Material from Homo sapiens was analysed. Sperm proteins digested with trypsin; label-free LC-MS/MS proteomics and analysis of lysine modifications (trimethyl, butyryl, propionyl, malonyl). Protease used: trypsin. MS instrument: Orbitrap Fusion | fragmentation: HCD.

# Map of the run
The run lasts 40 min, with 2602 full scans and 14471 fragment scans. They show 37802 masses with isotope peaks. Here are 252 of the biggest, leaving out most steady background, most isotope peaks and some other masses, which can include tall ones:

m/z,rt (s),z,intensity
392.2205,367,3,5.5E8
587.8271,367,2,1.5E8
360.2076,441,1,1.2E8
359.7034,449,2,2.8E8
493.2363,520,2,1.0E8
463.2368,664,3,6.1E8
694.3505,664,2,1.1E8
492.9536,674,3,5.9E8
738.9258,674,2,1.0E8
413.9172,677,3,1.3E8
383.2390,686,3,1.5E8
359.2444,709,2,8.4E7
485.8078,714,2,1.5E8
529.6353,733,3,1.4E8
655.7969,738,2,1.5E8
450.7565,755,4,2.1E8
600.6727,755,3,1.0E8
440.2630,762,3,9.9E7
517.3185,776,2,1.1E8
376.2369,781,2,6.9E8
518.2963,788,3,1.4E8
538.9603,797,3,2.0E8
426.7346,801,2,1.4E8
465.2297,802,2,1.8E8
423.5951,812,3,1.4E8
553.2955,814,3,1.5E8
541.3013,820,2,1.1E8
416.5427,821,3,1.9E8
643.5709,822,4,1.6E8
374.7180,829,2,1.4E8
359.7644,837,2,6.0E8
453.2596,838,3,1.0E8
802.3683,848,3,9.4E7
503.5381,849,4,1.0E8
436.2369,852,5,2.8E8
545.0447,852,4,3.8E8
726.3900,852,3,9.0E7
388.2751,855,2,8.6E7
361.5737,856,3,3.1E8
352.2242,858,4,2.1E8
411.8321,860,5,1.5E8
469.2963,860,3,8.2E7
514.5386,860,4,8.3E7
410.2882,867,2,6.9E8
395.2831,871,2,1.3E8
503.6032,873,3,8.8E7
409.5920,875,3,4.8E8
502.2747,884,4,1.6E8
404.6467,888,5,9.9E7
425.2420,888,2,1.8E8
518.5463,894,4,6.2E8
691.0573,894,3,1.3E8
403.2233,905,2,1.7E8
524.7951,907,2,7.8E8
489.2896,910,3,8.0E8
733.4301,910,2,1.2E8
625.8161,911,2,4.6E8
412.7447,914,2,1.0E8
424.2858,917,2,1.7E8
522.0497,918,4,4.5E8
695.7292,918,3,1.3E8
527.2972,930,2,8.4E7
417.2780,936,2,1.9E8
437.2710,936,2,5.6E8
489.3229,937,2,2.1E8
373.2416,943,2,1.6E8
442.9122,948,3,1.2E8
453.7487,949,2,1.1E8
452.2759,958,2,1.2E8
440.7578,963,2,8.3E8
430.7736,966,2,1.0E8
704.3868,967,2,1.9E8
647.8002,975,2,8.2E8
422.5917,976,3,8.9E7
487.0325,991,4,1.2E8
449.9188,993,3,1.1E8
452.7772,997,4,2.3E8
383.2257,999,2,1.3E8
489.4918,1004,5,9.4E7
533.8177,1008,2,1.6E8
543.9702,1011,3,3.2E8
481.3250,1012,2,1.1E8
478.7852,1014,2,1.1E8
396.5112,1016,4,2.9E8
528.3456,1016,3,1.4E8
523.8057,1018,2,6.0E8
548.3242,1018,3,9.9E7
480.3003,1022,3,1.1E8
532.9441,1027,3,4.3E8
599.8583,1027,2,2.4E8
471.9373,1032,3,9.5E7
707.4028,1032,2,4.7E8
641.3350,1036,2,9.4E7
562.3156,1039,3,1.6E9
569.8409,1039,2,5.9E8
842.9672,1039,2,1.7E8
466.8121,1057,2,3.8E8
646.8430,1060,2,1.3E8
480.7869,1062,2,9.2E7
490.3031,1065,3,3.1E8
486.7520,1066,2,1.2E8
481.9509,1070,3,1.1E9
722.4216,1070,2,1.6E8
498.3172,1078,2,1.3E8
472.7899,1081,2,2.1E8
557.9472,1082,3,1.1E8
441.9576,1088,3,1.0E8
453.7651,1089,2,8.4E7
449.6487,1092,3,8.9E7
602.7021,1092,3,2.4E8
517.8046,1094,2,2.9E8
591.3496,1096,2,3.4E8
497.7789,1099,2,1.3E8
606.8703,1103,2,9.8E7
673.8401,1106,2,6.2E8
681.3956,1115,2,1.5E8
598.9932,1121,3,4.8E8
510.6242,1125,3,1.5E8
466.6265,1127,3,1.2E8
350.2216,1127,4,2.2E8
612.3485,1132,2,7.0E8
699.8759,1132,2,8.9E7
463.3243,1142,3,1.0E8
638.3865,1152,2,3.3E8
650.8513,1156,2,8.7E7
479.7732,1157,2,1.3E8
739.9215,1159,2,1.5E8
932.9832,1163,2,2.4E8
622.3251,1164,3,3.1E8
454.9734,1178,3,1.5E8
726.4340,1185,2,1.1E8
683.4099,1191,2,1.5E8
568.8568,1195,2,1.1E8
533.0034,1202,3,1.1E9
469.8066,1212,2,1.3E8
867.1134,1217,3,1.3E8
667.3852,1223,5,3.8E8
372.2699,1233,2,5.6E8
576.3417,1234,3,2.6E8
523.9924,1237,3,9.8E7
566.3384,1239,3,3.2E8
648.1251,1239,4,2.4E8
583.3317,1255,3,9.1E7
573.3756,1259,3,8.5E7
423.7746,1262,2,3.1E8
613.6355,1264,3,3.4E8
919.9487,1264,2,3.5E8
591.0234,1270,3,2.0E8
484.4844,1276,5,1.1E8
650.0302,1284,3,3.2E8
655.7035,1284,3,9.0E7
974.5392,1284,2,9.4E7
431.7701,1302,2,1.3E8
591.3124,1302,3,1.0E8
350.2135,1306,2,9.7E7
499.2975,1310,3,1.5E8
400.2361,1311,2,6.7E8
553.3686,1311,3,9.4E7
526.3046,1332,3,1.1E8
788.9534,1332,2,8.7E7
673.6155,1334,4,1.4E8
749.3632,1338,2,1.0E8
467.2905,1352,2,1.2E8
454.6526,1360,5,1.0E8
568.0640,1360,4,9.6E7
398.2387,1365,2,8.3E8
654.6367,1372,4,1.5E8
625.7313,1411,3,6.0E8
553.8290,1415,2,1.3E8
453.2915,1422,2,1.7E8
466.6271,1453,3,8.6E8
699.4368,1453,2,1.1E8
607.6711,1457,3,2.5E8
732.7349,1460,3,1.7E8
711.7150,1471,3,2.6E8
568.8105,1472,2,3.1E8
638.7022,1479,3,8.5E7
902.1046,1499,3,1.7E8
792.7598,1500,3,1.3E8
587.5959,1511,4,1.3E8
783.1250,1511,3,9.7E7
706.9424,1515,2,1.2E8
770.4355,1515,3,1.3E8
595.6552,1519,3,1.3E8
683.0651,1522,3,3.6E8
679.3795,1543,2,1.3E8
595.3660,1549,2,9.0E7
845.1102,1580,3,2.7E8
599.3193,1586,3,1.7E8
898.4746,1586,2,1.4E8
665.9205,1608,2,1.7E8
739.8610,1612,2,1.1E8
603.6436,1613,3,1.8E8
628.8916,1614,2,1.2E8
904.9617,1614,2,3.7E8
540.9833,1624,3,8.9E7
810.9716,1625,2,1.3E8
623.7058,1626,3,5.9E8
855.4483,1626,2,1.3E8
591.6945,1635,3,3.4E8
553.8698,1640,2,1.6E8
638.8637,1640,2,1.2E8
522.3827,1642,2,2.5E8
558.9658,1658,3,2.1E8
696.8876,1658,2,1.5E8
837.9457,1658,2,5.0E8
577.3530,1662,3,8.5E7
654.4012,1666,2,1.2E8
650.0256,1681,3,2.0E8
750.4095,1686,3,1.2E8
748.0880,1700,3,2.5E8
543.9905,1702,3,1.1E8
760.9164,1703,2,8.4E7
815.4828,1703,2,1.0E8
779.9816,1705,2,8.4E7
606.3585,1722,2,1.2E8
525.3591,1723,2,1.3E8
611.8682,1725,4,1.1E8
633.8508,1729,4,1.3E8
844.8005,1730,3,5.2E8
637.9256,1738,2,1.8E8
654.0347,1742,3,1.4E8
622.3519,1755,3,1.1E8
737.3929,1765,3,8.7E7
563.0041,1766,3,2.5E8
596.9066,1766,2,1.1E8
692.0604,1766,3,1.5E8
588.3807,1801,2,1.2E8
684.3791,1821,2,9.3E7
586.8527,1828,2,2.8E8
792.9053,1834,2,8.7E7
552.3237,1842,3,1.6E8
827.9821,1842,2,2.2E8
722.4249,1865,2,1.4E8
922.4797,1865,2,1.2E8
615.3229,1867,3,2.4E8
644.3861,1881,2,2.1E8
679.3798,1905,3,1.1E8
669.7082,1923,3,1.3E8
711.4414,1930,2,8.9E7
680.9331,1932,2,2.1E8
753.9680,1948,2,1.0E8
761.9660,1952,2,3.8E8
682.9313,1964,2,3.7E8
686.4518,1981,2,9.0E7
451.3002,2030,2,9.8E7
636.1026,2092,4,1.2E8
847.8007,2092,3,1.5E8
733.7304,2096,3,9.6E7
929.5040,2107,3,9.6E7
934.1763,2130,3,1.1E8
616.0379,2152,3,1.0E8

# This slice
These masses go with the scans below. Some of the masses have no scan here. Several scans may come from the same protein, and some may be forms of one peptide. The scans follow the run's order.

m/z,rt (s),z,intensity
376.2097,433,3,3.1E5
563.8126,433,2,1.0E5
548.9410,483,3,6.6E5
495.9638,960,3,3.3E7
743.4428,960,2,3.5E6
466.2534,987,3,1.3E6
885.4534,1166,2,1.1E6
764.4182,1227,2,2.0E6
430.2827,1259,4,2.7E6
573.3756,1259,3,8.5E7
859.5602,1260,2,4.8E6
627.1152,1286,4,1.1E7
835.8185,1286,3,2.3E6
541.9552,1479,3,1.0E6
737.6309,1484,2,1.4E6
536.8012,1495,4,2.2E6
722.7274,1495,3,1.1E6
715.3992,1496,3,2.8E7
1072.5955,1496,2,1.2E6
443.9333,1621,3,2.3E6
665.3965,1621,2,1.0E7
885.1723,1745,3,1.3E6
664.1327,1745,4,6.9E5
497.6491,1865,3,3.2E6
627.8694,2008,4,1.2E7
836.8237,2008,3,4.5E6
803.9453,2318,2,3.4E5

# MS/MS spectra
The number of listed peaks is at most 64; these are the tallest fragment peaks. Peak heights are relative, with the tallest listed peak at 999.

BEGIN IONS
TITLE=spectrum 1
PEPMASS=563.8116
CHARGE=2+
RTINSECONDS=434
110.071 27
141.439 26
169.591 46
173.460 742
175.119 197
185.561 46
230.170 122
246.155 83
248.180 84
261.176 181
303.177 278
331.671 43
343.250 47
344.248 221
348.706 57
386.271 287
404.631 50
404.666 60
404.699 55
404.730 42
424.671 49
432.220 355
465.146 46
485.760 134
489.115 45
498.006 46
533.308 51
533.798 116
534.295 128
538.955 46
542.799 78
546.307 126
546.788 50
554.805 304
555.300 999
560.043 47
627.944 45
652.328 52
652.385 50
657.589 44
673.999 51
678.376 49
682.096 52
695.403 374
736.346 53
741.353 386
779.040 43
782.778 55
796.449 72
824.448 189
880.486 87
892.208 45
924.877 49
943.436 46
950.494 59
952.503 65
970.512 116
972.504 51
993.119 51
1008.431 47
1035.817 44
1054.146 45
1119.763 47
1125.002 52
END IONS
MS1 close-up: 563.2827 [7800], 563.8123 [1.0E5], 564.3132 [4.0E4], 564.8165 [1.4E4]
Peptide call: (tmt)-RPPDEQR
ID confidence: weak, 60%
Alternatives: something else, weak, 40%
From: Elongin-B (ELOB, Q15370), if the peptide is right
Marked peaks: y1 +R 175.119, y2 +Q 303.177, y3 +E 432.220, y6 +PPD 741.353, b1 +(tmt)-R 386.271, b4 +PPD 695.403, b5 +E 824.448, b6 +Q 952.503, b4-NH3 678.376, a5 796.449, prec-H2O^2 554.805, prec-NH3^2 555.300, whole tag 230.170

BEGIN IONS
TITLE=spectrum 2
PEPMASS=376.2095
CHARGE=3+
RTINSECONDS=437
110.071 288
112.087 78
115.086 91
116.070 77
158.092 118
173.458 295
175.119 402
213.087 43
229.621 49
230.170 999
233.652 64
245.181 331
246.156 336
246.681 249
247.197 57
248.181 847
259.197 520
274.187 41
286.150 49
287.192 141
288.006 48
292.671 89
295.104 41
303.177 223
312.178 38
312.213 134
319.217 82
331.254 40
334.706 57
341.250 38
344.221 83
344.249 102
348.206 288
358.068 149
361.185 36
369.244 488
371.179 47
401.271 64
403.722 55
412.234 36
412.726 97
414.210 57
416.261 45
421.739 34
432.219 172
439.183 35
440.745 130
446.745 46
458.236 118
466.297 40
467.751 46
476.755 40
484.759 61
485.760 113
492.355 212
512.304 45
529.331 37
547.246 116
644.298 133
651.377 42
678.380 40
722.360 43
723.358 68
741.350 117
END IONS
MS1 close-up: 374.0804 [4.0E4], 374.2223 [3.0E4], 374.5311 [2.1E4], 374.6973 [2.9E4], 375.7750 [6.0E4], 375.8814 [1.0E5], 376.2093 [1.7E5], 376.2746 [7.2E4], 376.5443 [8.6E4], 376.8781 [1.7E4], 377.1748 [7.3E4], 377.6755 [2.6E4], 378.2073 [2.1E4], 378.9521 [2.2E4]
Peptide call: (tmt)-RPPDEQR
ID confidence: very strong, 99%
Alternatives: none
From: Elongin-B (ELOB, Q15370)
Marked peaks: y1 +R 175.119, y2 +Q 303.177, y3 +E 432.219, y4 +D 547.246, y5 +P 644.298, y6 +P 741.350, y6^2 371.179, b4^2 348.206, b5^2 +E 412.726, b6^2 +Q 476.755, y1-NH3 158.092, y2-NH3 286.150, y3-H2O 414.210, b2-NH3 466.297, b2-NH3^2 233.652, b4-NH3 678.380, b5-H2O^2 403.722, b6-H2O^2 467.751, int PPDE 439.183, R-NH3 immonium 112.087, whole tag 230.170

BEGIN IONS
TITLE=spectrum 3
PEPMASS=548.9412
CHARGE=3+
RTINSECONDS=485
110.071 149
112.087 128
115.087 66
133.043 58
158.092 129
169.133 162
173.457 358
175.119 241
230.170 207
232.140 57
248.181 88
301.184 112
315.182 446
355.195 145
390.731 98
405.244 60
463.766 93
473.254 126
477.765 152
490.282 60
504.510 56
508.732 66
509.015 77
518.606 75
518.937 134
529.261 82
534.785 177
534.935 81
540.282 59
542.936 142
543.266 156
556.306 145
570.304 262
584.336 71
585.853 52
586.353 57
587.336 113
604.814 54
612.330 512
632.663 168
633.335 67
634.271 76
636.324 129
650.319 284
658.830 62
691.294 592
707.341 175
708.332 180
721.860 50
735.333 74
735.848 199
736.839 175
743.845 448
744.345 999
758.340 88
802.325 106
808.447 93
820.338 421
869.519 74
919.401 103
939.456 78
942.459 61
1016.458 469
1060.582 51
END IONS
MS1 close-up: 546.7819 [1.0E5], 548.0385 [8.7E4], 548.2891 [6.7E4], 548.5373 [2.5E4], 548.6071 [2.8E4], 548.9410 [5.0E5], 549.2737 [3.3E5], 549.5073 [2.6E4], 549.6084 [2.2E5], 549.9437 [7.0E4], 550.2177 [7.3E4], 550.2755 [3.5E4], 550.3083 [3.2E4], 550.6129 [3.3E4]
Peptide call: (tmt)-GGERPVEGGAC(cam)NGR
ID confidence: very strong, 99%
Alternatives: none
From: Xaa-Arg dipeptidase (PM20D2, Q8IYS1)
Marked peaks: y1 +R 175.119, y2 +G 232.140, y6 634.271, y7 +G 691.294, y8 +E 820.338, y9 +V 919.401, y10 +P 1016.458, y10^2 508.732, b3 +(tmt)-GGE 473.254, b4^2 +R 315.182, b7^2 +PVE 477.765, b9^2 +GG 534.785, b10^2 +A 570.304, b11^2 +C(cam) 650.319, b12^2 +N 707.341, b13^2 +G 735.848, y1-NH3 158.092, y8-H2O 802.325, b4-NH3 612.330, b5-NH3^2 355.195, b6-NH3 808.447, prec-H2O^3 542.936, prec-NH3^3 543.266, R-NH3 immonium 112.087, C(cam) immonium 133.043, whole tag 230.170

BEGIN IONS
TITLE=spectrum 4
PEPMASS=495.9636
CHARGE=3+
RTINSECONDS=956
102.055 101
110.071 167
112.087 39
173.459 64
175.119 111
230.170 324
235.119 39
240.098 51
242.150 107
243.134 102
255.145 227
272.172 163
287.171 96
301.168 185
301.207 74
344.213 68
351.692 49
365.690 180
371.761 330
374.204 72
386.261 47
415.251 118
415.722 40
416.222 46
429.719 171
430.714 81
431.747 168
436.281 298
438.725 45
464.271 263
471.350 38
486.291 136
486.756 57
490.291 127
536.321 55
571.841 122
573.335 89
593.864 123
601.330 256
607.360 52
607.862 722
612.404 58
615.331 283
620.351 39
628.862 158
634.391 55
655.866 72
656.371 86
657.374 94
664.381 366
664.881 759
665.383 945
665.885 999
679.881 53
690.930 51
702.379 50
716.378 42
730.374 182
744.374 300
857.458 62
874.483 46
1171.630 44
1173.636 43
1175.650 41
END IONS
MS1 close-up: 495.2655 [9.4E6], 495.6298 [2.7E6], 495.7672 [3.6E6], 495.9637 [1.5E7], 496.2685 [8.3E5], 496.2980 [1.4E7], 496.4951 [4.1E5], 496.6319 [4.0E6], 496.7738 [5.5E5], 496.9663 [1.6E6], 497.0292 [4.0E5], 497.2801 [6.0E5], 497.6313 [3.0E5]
Peptide call: (tmt)-NAAEELK(tmt)PR
ID confidence: very strong, 99%
Alternatives: none
From: mRNA export factor RAE1 (RAE1, P78406)
Marked peaks: y1 +R 175.119, y2 +P 272.172, y4^2 +LK(tmt) 371.761, y5^2 +E 436.281, y7^2 +AE 536.321, y8^2 +A 571.841, b1 +(tmt)-N 344.213, b2 +A 415.251, b3 +A 486.291, b4 +E 615.331, b5 +E 744.374, b6 +L 857.458, b7^2 +K(tmt) 607.862, y2-NH3 255.145, y3-NH3 612.404, a5 716.378, prec-NH3^3 490.291, E immonium 102.055, R-NH3 immonium 112.087, whole tag 230.170

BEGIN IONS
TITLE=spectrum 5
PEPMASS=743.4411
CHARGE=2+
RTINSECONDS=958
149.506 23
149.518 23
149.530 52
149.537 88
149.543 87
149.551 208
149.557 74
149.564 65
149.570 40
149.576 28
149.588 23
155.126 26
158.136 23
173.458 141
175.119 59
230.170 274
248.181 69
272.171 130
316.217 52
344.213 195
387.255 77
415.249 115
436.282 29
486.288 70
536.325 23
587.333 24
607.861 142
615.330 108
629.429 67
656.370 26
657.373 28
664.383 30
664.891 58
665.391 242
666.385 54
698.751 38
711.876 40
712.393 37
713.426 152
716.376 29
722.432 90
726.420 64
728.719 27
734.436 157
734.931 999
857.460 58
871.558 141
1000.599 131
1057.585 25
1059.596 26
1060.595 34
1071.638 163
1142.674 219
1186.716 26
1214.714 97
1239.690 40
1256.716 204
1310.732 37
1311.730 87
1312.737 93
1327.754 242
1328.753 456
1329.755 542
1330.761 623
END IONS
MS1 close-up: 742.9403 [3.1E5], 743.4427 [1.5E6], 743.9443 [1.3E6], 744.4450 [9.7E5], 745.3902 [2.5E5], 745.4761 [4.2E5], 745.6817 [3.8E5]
Same neutral mass as scan 4, at another charge and at about the same time. The peaks in common include that scan's b3, b4, b6, b7^2, y1, y2, y5^2 and y7^2.
Peptide call: (tmt)-NAAEELK(tmt)PR
ID confidence: very strong, 99%
Alternatives: none
From: mRNA export factor RAE1 (RAE1, P78406)
Marked peaks: y1 +R 175.119, y2 +P 272.171, y3 +K(tmt) 629.429, y5 +EL 871.558, y5^2 436.282, y6 +E 1000.599, y7 +A 1071.638, y7^2 536.325, y8 +A 1142.674, b1 +(tmt)-N 344.213, b2 +A 415.249, b3 +A 486.288, b4 +E 615.330, b6 +EL 857.460, b7 +K(tmt) 1214.714, b7^2 607.861, a1 316.217, a2 387.255, a4 587.333, a7 1186.716, prec-H2O^2 734.436, prec-NH3^2 734.931, whole tag 230.170

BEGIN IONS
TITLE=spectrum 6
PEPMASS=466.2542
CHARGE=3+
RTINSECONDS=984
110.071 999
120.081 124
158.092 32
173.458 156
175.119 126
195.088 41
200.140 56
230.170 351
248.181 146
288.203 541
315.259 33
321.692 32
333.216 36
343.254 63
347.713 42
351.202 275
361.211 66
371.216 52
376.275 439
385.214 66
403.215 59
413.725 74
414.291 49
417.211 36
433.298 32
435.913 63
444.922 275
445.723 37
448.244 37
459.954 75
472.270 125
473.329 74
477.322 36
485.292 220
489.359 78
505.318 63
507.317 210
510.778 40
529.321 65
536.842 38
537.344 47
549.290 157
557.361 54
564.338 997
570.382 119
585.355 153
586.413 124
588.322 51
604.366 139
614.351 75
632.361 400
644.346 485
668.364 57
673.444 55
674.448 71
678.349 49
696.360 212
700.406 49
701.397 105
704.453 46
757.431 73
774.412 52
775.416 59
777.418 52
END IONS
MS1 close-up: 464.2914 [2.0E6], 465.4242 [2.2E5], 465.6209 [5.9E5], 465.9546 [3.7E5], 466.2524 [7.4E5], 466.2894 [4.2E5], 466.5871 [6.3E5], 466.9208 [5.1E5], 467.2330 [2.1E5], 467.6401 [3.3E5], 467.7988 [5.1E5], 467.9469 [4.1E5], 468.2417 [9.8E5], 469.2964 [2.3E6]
Peptide call: (tmt)-M(ox)ATFHGMK(tmt)
ID confidence: very strong, 99%
Alternatives: none
From: Choline kinase alpha (CHKA, P35790)
Marked peaks: y1 +K(tmt) 376.275, y2 +M 507.317, y3 +G 564.338, y4 +H 701.397, y4^2 351.202, y7^2 +ATF 510.778, b2 +(tmt)-M(ox)A 448.244, b3 +T 549.290, b4 +F 696.360, b5^2 +H 417.211, b6^2 +G 445.723, b3-CH4SO 485.292, b4-CH4SO 632.361, b4-H2O 678.349, a4 668.364, prec-CH4SO^3 444.922, int HG 195.088, H immonium 110.071, F immonium 120.081, whole tag 230.170

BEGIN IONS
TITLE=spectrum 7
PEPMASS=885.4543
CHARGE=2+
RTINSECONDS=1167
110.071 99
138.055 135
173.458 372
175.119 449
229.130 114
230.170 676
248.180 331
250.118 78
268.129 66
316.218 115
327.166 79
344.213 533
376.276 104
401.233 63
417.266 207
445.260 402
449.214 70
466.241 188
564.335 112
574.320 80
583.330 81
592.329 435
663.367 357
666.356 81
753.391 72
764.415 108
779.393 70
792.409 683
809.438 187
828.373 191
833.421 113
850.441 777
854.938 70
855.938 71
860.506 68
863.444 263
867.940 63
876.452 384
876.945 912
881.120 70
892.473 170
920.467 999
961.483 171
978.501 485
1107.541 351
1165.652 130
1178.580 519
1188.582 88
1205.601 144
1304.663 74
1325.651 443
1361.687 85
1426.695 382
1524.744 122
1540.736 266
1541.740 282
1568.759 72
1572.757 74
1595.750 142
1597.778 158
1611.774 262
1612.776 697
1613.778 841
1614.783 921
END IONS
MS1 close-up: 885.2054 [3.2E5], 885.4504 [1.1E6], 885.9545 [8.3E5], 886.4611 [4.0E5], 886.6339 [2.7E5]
Peptide call: (tmt)-NTFAEQPSTVGYAR
ID confidence: very strong, 99%
Alternatives: none
From: Mitochondrial 2-oxodicarboxylate carrier (SLC25A21, Q9BQT8)
Marked peaks: y1 +R 175.119, y4 +GYA 466.241, y6 +TV 666.356, y7 +S 753.391, y8 +P 850.441, y9 +Q 978.501, y10 +E 1107.541, y11 +A 1178.580, y12 +F 1325.651, y13 +T 1426.695, b1 +(tmt)-N 344.213, b2 +T 445.260, b3 +F 592.329, b4 +A 663.367, b5 +E 792.409, b6 +Q 920.467, b9 +PST 1205.601, b10 +V 1304.663, b11 +G 1361.687, b12 +Y 1524.744, y2-NH3 229.130, y4-NH3 449.214, y8-NH3 833.421, b3-H2O 574.320, b9-NH3 1188.582, a1 316.218, a2 417.266, a3 564.335, a5 764.415, a6 892.473, prec-H2O^2 876.452, prec-NH3^2 876.945, whole tag 230.170

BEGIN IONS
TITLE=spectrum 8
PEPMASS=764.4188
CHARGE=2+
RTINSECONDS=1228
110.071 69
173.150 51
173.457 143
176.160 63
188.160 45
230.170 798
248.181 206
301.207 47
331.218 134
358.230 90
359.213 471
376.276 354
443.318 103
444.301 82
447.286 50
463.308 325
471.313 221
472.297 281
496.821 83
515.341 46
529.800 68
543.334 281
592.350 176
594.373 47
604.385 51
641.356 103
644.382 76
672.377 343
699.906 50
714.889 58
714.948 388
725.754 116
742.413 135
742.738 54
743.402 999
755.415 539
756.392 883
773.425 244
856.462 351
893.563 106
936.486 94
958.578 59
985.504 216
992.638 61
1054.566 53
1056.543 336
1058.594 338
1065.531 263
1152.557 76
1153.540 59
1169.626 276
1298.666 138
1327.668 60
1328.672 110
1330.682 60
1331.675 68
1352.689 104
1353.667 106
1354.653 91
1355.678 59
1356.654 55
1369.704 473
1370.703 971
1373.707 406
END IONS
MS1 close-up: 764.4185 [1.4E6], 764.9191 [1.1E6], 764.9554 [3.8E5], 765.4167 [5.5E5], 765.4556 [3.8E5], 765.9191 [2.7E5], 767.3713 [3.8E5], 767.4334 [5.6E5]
Peptide call: (tmt)-ELAETYESK(tmt)
ID confidence: very strong, 99%
Alternatives: none
From: Dedicator of cytokinesis protein 5 (DOCK5, Q9H7D0)
Marked peaks: y1 +K(tmt) 376.276, y2 +S 463.308, y3 +E 592.350, y4 +Y 755.415, y5 +T 856.462, y6 +E 985.504, y7 +A 1056.543, y8 +L 1169.626, b1 +(tmt)-E 359.213, b2 +L 472.297, b3 +A 543.334, b4 +E 672.377, b5 +T 773.425, b6 +Y 936.486, b7 +E 1065.531, b8 +S 1152.557, a1 331.218, a2 444.301, a3 515.341, a4 644.382, whole tag 230.170

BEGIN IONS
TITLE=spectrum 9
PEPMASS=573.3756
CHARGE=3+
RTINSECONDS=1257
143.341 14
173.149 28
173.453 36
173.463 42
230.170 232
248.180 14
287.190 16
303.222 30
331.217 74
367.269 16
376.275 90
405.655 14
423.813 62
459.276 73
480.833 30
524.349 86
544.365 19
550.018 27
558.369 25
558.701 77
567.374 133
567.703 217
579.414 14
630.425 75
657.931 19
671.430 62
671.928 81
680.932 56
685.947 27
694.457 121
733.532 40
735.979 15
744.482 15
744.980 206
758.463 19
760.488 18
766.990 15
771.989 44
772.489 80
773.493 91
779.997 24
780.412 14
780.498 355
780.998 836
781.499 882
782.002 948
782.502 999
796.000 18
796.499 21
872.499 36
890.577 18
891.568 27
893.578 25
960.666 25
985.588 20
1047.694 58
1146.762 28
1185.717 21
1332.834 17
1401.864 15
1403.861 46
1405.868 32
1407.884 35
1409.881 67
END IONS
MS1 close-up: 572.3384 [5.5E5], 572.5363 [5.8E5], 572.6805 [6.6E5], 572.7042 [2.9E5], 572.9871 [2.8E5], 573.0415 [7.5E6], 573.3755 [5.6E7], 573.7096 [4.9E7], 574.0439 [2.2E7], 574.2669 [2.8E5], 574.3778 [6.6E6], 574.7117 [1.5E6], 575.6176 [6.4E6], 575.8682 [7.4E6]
Peptide call: (tmt)-TQLVSNLK(tmt)K(tmt)
ID confidence: very strong, 99%
Alternatives: none
From: Aspartate aminotransferase, mitochondrial (GOT2, P00505)
Marked peaks: y1 +K(tmt) 376.275, y2 +K(tmt) 733.532, y2^2 367.269, y3^2 +L 423.813, y4 +N 960.666, y4^2 480.833, y5 +S 1047.694, y5^2 524.349, y6 +V 1146.762, y7^2 +L 630.425, y8^2 +Q 694.457, b1 +(tmt)-T 331.217, b2 +Q 459.276, b4 +LV 671.430, b5 +S 758.463, b6 +N 872.499, b7 +L 985.588, b8^2 +K(tmt) 671.928, y8-NH3^2 685.947, a1 303.222, a3 544.365, prec-H2O^3 567.374, prec-NH3^3 567.703, whole tag 230.170

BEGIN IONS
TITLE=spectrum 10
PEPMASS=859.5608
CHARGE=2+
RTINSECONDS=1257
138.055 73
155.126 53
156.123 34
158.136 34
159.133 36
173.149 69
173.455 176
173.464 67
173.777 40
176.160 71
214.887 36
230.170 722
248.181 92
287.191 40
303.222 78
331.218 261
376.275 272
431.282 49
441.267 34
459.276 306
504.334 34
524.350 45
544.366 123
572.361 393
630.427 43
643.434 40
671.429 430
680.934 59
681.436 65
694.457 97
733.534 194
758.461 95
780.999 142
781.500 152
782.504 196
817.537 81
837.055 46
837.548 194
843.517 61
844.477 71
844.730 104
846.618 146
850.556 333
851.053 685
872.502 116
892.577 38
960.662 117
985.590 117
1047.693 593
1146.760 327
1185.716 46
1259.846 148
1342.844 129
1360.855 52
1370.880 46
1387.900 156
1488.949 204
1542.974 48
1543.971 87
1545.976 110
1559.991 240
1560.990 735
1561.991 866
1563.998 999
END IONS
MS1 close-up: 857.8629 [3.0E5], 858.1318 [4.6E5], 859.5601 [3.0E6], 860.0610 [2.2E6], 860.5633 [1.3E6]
The same neutral mass as scan 9, in a different charge state and at about the same time. Shared peaks include that scan's y1, y2, y4, y5, y5^2, y6, y7^2 and y8^2.
Peptide call: (tmt)-TQLVSNLK(tmt)K(tmt)
ID confidence: very strong, 99%
Alternatives: none
From: Aspartate aminotransferase, mitochondrial (GOT2, P00505)
Marked peaks: y1 +K(tmt) 376.275, y2 +K(tmt) 733.534, y3 +L 846.618, y4 +N 960.662, y5 +S 1047.693, y5^2 524.350, y6 +V 1146.760, y7 +L 1259.846, y7^2 630.427, y8 +Q 1387.900, y8^2 694.457, b1 +(tmt)-T 331.218, b2 +Q 459.276, b3 +L 572.361, b4 +V 671.429, b5 +S 758.461, b6 +N 872.502, b7 +L 985.590, b8 +K(tmt) 1342.844, y8-NH3 1370.880, b2-H2O 441.267, a1 303.222, a2 431.282, a3 544.366, a4 643.434, prec-H2O^2 850.556, prec-NH3^2 851.053, whole tag 230.170

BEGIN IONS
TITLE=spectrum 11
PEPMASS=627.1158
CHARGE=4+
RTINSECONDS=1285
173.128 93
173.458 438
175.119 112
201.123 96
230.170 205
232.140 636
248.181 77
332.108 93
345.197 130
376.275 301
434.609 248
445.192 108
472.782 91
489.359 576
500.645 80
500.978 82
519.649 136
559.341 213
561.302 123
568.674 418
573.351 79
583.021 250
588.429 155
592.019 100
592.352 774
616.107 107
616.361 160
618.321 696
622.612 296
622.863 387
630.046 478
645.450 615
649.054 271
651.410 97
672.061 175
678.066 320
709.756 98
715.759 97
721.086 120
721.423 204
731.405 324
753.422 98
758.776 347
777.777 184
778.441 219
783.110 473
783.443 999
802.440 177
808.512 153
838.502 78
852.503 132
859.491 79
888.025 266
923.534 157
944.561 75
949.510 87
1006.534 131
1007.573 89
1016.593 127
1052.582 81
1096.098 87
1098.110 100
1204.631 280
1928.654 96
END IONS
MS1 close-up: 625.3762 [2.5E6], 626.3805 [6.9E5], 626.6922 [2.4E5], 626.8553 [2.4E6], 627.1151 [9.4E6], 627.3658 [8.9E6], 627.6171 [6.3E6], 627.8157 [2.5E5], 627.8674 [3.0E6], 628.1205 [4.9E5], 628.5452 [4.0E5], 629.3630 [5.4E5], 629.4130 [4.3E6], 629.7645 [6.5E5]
Peptide call: (tmt)-DK(tmt)QNK(tmt)PTGFALGSIEGR
ID confidence: very strong, 99%
Alternatives: none
From: mRNA export factor RAE1 (RAE1, P78406)
Marked peaks: y1 +R 175.119, y2 +G 232.140, y5 +SIE 561.302, y6 +G 618.321, y7 +L 731.405, y8 +A 802.440, y9 +F 949.510, y10 +G 1006.534, y12 +PT 1204.631, y16^3 721.086, b1 +(tmt)-D 345.197, b4 +K(tmt)QN 944.561, b4^2 472.782, b5^2 +K(tmt) 651.410, b5^3 434.609, b7^3 +PT 500.645, b8^3 +G 519.649, b9^2 +F 852.503, b9^3 568.674, b10^2 +A 888.025, b10^3 592.352, b11^3 +L 630.046, b12^3 +G 649.054, b13^2 +S 1016.593, b13^3 678.066, b14^3 +I 715.759, b15^3 +E 758.776, b16^3 +G 777.777, prec-H2O^4 622.612, prec-NH3^4 622.863, int SI-CO 173.128, int SI 201.123, whole tag 230.170, b7^3 iso1 500.978, y16^3 iso1 721.423

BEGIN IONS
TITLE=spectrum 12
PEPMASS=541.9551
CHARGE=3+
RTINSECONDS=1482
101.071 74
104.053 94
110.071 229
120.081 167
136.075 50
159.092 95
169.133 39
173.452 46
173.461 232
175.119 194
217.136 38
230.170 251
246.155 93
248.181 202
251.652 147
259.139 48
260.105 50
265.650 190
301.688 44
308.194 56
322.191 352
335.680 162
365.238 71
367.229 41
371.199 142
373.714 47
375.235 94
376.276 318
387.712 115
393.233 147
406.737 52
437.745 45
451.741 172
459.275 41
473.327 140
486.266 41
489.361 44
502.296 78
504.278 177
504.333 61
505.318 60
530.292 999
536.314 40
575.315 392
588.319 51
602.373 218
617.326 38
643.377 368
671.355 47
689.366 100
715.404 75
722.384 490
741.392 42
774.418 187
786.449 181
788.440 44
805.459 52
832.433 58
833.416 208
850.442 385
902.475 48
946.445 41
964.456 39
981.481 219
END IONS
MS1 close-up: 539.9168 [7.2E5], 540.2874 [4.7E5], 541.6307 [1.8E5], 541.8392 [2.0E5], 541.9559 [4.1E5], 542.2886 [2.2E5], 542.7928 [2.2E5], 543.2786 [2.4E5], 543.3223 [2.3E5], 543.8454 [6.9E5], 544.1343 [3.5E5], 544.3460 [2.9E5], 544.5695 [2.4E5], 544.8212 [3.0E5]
Peptide call: (tmt)-YHLMQFAEVTR
ID confidence: very strong, 99%
Alternatives: none
From: PCI domain-containing protein 2 (PCID2, Q5JVF3)
Marked peaks: y1 +R 175.119, y3 +VT 375.235, y4 +E 504.278, y5 +A 575.315, y6 +F 722.384, y7 +Q 850.442, y8 +M 981.481, b1 +(tmt)-Y 393.233, b2 +H 530.292, b2^2 265.650, b3 +L 643.377, b3^2 322.191, b4 +M 774.418, b4^2 387.712, b5 +Q 902.475, b5^2 451.741, y2-NH3 259.139, y4-H2O 486.266, y7-H2O 832.433, y7-NH3 833.416, y8-NH3 964.456, a1 365.238, a2 502.296, int MQ 260.105, Q immonium 101.071, M immonium 104.053, H immonium 110.071, F immonium 120.081, Y immonium 136.075, whole tag 230.170

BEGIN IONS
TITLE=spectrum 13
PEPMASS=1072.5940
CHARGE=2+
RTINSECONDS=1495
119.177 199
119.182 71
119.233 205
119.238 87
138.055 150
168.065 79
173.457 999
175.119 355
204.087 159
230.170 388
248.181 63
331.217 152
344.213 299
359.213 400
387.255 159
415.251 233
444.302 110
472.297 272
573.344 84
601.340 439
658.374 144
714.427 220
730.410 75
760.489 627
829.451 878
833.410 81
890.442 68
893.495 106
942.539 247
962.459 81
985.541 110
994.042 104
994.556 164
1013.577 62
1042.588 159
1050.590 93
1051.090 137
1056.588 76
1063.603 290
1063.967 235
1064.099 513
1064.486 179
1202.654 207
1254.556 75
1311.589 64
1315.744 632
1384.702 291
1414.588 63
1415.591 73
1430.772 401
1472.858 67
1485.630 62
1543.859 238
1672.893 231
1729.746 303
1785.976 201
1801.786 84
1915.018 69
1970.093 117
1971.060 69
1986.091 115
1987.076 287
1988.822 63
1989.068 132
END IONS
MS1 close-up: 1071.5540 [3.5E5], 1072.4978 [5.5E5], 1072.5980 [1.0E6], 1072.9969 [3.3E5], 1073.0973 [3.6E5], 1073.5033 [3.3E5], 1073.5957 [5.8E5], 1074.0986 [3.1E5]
Peptide call: (tmt)-EIEIDIEPTDK(tmt)VER
ID confidence: very strong, 99%
Alternatives: none
From: Ubiquitin-like protein NEDD8 (NEDD8, Q15843)
Marked peaks: y1 +R 175.119, y4 +K(tmt)VE 760.489, y8 1202.654, y9 +I 1315.744, y9^2 658.374, y10 +D 1430.772, y11 +I 1543.859, y12 +E 1672.893, y13 +I 1785.976, y13^2 893.495, b1 +(tmt)-E 359.213, b2 +I 472.297, b3 +E 601.340, b4 +I 714.427, b5 +D 829.451, b6 +I 942.539, b10 1384.702, b13 +K(tmt)VE 1970.093, b13^2 985.541, y7-NH3 1056.588, a1 331.217, a2 444.302, a3 573.344, whole tag 230.170

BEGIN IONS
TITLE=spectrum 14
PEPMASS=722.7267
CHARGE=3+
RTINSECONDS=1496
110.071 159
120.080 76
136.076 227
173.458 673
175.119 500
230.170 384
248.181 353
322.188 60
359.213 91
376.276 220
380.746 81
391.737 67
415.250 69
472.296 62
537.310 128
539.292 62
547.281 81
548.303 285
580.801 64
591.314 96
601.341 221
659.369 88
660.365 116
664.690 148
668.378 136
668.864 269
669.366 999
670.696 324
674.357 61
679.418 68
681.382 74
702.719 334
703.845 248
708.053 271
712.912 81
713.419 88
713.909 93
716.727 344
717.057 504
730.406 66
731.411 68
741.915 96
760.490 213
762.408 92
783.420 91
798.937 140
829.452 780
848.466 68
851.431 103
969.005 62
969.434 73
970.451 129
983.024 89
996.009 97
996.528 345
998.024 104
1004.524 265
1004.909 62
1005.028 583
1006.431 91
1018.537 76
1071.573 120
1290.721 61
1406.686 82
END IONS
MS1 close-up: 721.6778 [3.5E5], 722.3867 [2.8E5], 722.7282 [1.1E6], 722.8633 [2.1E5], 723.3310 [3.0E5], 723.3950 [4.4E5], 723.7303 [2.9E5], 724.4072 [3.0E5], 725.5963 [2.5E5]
Relative to scan 13, this peptide measures about 21.98 Da heavier. Shared peaks include that scan's b1, b2, b3, b5, y1 and y4. Shifted by that mass, divided by the ion's charge: that scan's b10 to 1406.686, b13^2 to 996.528, y9^2 to 669.366.
Peptide call: (tmt)-EIEIDIEPTDK(tmt)VER with a sodium ion in place of a proton (+21.982 Da); the site is not settled
ID confidence: strong, 90%
Alternatives: none
From: Ubiquitin-like protein NEDD8 (NEDD8, Q15843)
Marked peaks: y1 +R 175.119, y4 +K(tmt)VE 760.490, y4^2 380.746, y7^2 +PTD 537.310, y9^2 +IE(na) 669.366, y11^2 +ID 783.420, b1 +(tmt)-E 359.213, b2 +I 472.296, b3 +E 601.341, b5 +ID 829.452, b10 1406.686, b13^2 +K(tmt)VE 996.528, y9-H2O^2 660.365, prec-H2O^3 716.727, prec-NH3^3 717.057, whole tag 230.170

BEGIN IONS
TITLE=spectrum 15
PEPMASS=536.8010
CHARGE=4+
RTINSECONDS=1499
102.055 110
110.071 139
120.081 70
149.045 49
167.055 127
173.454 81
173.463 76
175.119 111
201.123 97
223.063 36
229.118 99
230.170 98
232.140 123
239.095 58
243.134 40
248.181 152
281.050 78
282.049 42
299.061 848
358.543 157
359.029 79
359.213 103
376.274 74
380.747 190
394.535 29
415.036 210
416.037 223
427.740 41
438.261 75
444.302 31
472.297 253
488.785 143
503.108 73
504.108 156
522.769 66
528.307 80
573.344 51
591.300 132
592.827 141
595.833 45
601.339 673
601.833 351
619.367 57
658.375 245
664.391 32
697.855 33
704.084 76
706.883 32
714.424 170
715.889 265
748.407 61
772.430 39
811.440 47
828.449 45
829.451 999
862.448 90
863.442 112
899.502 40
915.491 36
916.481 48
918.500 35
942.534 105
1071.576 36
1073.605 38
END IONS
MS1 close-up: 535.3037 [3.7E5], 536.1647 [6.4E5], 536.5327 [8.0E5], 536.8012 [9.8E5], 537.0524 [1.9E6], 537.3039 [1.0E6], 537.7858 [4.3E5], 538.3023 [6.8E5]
The same neutral mass as scan 13, in a different charge state and at about the same time. Shared peaks include scan 13's b1, b2, b3, b4, b5, b6, y1 and y9^2.
Peptide call: (tmt)-EIEIDIEPTDK(tmt)VER
ID confidence: very strong, 99%
Alternatives: none
From: Ubiquitin-like protein NEDD8 (NEDD8, Q15843)
Marked peaks: y1 +R 175.119, y4^2 +K(tmt)VE 380.747, y5^2 +D 438.261, y6^2 +T 488.785, y7^3 +P 358.543, y8^2 +E 601.833, y9^2 +I 658.375, y10^2 +D 715.889, y11^2 +I 772.430, b1 +(tmt)-E 359.213, b2 +I 472.297, b3 +E 601.339, b4 +I 714.424, b5 +D 829.451, b6 +I 942.534, b7 +E 1071.576, y7-H2O^2 528.307, y8-H2O^2 592.827, y10-H2O^2 706.883, b5-H2O 811.440, a2 444.302, a3 573.344, int ID-CO 201.123, int ID 229.118, int IE 243.134, int PTDK(tmt)VE 899.502, E immonium 102.055, whole tag 230.170

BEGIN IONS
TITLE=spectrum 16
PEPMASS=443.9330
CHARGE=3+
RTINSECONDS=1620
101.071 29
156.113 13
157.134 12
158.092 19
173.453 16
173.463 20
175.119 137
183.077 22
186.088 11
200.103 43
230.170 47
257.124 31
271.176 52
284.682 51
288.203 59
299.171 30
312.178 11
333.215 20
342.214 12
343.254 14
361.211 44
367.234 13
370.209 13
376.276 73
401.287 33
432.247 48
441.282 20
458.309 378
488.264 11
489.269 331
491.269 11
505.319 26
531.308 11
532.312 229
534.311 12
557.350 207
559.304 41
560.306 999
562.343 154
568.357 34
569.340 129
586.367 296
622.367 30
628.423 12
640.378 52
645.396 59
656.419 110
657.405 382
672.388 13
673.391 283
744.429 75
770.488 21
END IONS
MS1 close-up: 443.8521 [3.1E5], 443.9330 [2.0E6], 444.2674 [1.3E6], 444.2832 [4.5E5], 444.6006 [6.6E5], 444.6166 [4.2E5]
Peptide call: (tmt)-MAGAIAQGLIR
ID confidence: very strong, 99%
Alternatives: none
From: Pyrroline-5-carboxylate reductase 3 (PYCR3, Q53H96)
Marked peaks: y1 +R 175.119, y2 +I 288.203, y3 +L 401.287, y4 +G 458.309, y5 +Q 586.367, y6 +A 657.405, y7 +I 770.488, b1 +(tmt)-M 361.211, b2 +A 432.247, b3 +G 489.269, b4 +A 560.306, b5 +I 673.391, b6 +A 744.429, y1-NH3 158.092, y2-NH3 271.176, y4-NH3 441.282, y5-NH3 569.340, y6-NH3 640.378, a1 333.215, a4 532.312, a5 645.396, int QG 186.088, int AQ 200.103, int AQG 257.124, int QGL 299.171, int IAQG 370.209, Q immonium 101.071, whole tag 230.170

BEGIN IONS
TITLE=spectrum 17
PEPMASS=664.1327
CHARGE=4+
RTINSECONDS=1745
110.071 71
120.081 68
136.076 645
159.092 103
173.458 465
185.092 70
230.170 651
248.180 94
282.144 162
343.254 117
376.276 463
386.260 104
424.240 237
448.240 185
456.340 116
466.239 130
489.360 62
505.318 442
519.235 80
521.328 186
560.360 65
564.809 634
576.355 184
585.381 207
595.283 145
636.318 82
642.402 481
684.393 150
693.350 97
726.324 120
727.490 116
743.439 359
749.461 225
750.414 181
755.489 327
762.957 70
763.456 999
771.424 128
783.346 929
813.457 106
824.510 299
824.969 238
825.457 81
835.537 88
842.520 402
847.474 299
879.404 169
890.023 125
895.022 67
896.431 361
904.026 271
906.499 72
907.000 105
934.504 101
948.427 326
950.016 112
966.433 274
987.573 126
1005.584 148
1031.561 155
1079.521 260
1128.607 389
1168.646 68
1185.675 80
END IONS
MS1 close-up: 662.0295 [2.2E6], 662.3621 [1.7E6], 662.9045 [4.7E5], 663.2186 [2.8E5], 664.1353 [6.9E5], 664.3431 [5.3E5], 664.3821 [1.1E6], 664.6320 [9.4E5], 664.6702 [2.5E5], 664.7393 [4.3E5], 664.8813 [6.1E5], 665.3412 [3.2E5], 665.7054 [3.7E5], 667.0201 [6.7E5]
Peptide call: (tmt)-LLEGLSYYK(tmt)PPSPSSAEK(tmt)
ID confidence: very strong, 99%
Alternatives: none
From: Nucleoporin NUP188 (NUP188, Q5SRE5)
Marked peaks: y1 +K(tmt) 376.276, y2 +E 505.318, y3 +A 576.355, y5 +SS 750.414, y6 +P 847.474, y6^2 424.240, y7 +S 934.504, y8 +P 1031.561, y9 +P 1128.607, y9^2 564.809, y10^2 +K(tmt) 743.439, y11^2 +Y 824.969, y12^2 +Y 906.499, y13^2 +S 950.016, b1 +(tmt)-L 343.254, b2 +L 456.340, b3 +E 585.381, b4 +G 642.402, b5 +L 755.489, b6 +S 842.520, b7 +Y 1005.584, b8 +Y 1168.646, b9^2 +K(tmt) 763.456, b12^2 +PPS 904.026, b6-H2O 824.510, b7-H2O 987.573, b12-H2O^2 895.022, a5 727.490, int PS 185.092, int PPS 282.144, int YK(tmt) 521.328, int YYK(tmt) 684.393, int SYYK(tmt) 771.424, Y immonium 136.076, whole tag 230.170, y12^2 iso1 907.000

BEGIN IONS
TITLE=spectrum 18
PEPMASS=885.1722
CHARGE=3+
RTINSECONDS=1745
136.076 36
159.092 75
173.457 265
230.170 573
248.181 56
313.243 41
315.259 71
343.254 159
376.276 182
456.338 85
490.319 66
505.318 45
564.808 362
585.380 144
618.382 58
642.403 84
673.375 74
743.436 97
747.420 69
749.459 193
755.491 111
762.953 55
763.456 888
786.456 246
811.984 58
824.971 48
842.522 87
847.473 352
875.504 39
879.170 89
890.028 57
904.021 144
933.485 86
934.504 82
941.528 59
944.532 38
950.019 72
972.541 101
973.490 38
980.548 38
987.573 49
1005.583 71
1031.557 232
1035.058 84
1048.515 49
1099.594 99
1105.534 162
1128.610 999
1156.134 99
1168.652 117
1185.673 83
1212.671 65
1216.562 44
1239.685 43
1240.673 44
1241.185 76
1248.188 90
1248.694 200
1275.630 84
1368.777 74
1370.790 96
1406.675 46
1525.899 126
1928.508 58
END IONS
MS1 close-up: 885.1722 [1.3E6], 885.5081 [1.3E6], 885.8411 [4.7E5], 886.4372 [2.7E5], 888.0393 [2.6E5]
Same neutral mass as scan 17, in a different charge state and at about the same time. The peaks in common include that scan's y6, y7, y8, y9, y9^2, y10^2, y11^2 and y13^2.
Peptide call: (tmt)-LLEGLSYYK(tmt)PPSPSSAEK(tmt)
ID confidence: very strong, 99%
Alternatives: none
From: Nucleoporin NUP188 (NUP188, Q5SRE5)
Marked peaks: y1 +K(tmt) 376.276, y2 +E 505.318, y6 847.473, y7 +S 934.504, y8 +P 1031.557, y9 +P 1128.610, y9^2 564.808, y10^2 +K(tmt) 743.436, y11^2 +Y 824.971, y13^2 +SY 950.019, y16^2 +EGL 1099.594, y17^2 +L 1156.134, b1 +(tmt)-L 343.254, b2 +L 456.338, b3 +E 585.380, b4 +G 642.403, b5 +L 755.491, b6 +S 842.522, b7 +Y 1005.583, b8 +Y 1168.652, b9 +K(tmt) 1525.899, b9^2 763.456, b10^2 +P 811.984, b12^2 +PS 904.021, b7-H2O 987.573, a1 315.259, prec-H2O^3 879.170, int YK(tmt)P 618.382, Y immonium 136.076, whole tag 230.170

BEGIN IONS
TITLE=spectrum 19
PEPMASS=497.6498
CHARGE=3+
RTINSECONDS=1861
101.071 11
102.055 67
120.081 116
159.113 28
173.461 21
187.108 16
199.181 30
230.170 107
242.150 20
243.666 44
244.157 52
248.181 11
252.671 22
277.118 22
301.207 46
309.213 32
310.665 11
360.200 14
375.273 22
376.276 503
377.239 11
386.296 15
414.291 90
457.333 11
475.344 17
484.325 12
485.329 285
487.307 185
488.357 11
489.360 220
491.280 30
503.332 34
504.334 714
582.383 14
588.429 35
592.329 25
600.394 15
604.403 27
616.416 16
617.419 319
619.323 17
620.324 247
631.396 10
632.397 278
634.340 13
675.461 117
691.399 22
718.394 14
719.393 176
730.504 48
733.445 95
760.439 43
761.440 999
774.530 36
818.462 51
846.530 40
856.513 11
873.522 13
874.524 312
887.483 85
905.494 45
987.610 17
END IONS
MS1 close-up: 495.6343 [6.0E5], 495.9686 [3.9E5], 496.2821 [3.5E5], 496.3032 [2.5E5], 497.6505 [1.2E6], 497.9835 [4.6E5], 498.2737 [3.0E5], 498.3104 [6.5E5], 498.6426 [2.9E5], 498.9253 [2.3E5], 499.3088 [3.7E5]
Peptide call: (tmt)-AIAFEIIQK(tmt)
ID confidence: very strong, 99%
Alternatives: none
From: 1-phosphatidylinositol 4,5-bisphosphate phosphodiesterase zeta-1 (PLCZ1, Q86YW0)
Marked peaks: y1 +K(tmt) 376.276, y2 +Q 504.334, y2^2 252.671, y3 +I 617.419, y3^2 309.213, y4 +I 730.504, b1 +(tmt)-A 301.207, b2 +I 414.291, b3 +A 485.329, b4 +F 632.397, b5 +E 761.440, b6 +I 874.524, b7 +I 987.610, y2-NH3 487.307, y2-NH3^2 244.157, y3-NH3 600.394, b6-H2O 856.513, a2 386.296, a3 457.333, a4 604.403, a5 733.445, a6 846.530, int IQ 242.150, int FE 277.118, Q immonium 101.071, E immonium 102.055, F immonium 120.081, whole tag 230.170
Probably co-isolated: (tmt)-FNEVVSVLK(tmt) (3+, m/z 498.31): y2 489.360, b2 491.280, y3 588.429, b3 620.324, y4 675.461, b4 719.393, y5 774.530, b5 818.462, b6 905.494

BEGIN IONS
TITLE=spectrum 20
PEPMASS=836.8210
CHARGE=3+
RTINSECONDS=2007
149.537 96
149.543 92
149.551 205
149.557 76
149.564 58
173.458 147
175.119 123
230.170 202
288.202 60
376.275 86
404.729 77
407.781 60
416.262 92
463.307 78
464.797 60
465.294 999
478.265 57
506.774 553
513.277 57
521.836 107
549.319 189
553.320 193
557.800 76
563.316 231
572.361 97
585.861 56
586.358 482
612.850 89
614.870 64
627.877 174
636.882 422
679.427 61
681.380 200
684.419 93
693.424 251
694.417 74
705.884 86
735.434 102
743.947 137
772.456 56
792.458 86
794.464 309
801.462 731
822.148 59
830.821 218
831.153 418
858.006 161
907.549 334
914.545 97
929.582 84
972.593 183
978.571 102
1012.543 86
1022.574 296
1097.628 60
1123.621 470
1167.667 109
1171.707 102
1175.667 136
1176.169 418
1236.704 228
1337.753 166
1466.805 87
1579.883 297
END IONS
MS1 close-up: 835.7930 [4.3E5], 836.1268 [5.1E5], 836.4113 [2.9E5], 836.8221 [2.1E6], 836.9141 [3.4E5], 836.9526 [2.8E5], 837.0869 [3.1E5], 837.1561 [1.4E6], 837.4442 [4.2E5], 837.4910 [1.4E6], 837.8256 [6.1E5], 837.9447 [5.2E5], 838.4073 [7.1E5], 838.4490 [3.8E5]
Peptide call: (tmt)-NK(tmt)LDLETLTDILQHQIR
ID confidence: very strong, 99%
Alternatives: none
From: Arylamine N-acetyltransferase 1 (NAT1, P18440)
Marked peaks: y1 +R 175.119, y2 +I 288.202, y3 +Q 416.262, y4 +H 553.320, y5 +Q 681.380, y6 +L 794.464, y7 +I 907.549, y8 +D 1022.574, y9 +T 1123.621, y10 +L 1236.704, y11 +T 1337.753, y12 +E 1466.805, y13 +L 1579.883, b3^2 +(tmt)-NK(tmt)L 407.781, b4 +D 929.582, b4^2 465.294, b5^2 +L 521.836, b6 +E 1171.707, b6^2 586.358, b7^2 +T 636.882, b8^2 +L 693.424, b9^2 +T 743.947, b10^2 +D 801.462, b11^2 +I 858.006, b12^2 +L 914.545, b13^2 +Q 978.571, b16^2 +HQI 1167.667, b7-H2O^2 627.877, b8-H2O^2 684.419, b9-NH3^2 735.434, b10-H2O^2 792.458, prec-H2O^3 830.821, prec-NH3^3 831.153, whole tag 230.170

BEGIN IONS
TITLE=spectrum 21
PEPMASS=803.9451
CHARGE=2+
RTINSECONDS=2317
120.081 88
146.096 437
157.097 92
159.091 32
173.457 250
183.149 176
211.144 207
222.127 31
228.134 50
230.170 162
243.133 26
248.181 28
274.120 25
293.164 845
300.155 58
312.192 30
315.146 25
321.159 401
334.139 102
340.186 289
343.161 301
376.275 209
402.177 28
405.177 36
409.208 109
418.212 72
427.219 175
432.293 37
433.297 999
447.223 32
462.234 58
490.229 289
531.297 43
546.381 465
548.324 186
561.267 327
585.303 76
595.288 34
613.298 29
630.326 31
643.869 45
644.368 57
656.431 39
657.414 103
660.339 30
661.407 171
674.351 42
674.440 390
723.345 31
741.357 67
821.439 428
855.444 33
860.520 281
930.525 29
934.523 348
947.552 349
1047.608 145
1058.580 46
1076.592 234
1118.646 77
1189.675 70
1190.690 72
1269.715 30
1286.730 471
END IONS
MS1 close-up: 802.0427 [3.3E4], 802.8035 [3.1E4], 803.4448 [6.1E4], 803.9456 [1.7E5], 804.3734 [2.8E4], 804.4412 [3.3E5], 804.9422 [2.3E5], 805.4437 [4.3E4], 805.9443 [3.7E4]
Peptide call: unknown

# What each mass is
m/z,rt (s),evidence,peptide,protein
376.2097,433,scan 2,(tmt)-RPPDEQR,ELOB
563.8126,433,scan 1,(tmt)-RPPDEQR (uncertain),"ELOB, if the peptide is right"
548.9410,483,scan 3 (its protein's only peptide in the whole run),(tmt)-GGERPVEGGAC(cam)NGR,PM20D2 (rests on one peptide)
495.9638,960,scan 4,(tmt)-NAAEELK(tmt)PR,RAE1
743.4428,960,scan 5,(tmt)-NAAEELK(tmt)PR,RAE1
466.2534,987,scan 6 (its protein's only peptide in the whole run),(tmt)-M(ox)ATFHGMK(tmt),CHKA (rests on one peptide)
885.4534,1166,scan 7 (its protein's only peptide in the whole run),(tmt)-NTFAEQPSTVGYAR,SLC25A21 (rests on one peptide)
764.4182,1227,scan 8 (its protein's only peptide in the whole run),(tmt)-ELAETYESK(tmt),DOCK5 (rests on one peptide)
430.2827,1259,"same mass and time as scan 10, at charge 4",(tmt)-TQLVSNLK(tmt)K(tmt),GOT2
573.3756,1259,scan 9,(tmt)-TQLVSNLK(tmt)K(tmt),GOT2
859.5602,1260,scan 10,(tmt)-TQLVSNLK(tmt)K(tmt),GOT2
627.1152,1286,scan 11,(tmt)-DK(tmt)QNK(tmt)PTGFALGSIEGR,RAE1
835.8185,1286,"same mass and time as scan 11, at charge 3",(tmt)-DK(tmt)QNK(tmt)PTGFALGSIEGR,RAE1
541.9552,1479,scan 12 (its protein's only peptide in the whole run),(tmt)-YHLMQFAEVTR,PCID2 (rests on one peptide)
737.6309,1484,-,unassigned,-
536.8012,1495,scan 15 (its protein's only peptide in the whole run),(tmt)-EIEIDIEPTDK(tmt)VER,NEDD8 (rests on one peptide)
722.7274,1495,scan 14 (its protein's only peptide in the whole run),"(tmt)-EIEIDIEPTDK(tmt)VER plus a sodium ion in place of a proton (+21.982 Da), site not determined",NEDD8 (rests on one peptide)
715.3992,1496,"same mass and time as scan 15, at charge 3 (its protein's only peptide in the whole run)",(tmt)-EIEIDIEPTDK(tmt)VER,NEDD8 (rests on one peptide)
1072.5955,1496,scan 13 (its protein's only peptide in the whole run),(tmt)-EIEIDIEPTDK(tmt)VER,NEDD8 (rests on one peptide)
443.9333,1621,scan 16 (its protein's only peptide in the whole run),(tmt)-MAGAIAQGLIR,PYCR3 (rests on one peptide)
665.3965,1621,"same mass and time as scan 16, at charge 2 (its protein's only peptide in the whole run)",(tmt)-MAGAIAQGLIR,PYCR3 (rests on one peptide)
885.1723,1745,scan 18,(tmt)-LLEGLSYYK(tmt)PPSPSSAEK(tmt),NUP188
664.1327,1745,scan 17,(tmt)-LLEGLSYYK(tmt)PPSPSSAEK(tmt),NUP188
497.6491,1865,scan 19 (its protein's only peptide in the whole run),(tmt)-AIAFEIIQK(tmt),PLCZ1 (rests on one peptide)
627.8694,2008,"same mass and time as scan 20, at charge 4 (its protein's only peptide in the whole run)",(tmt)-NK(tmt)LDLETLTDILQHQIR,NAT1 (rests on one peptide)
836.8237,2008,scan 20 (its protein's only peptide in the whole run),(tmt)-NK(tmt)LDLETLTDILQHQIR,NAT1 (rests on one peptide)
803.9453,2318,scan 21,unassigned,-

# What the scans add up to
- Scans 4, 5 and 11: 2 peptides of mRNA export factor RAE1 (RAE1, P78406). These scans cover residues 223-239 and 357-365 of its 368 residues.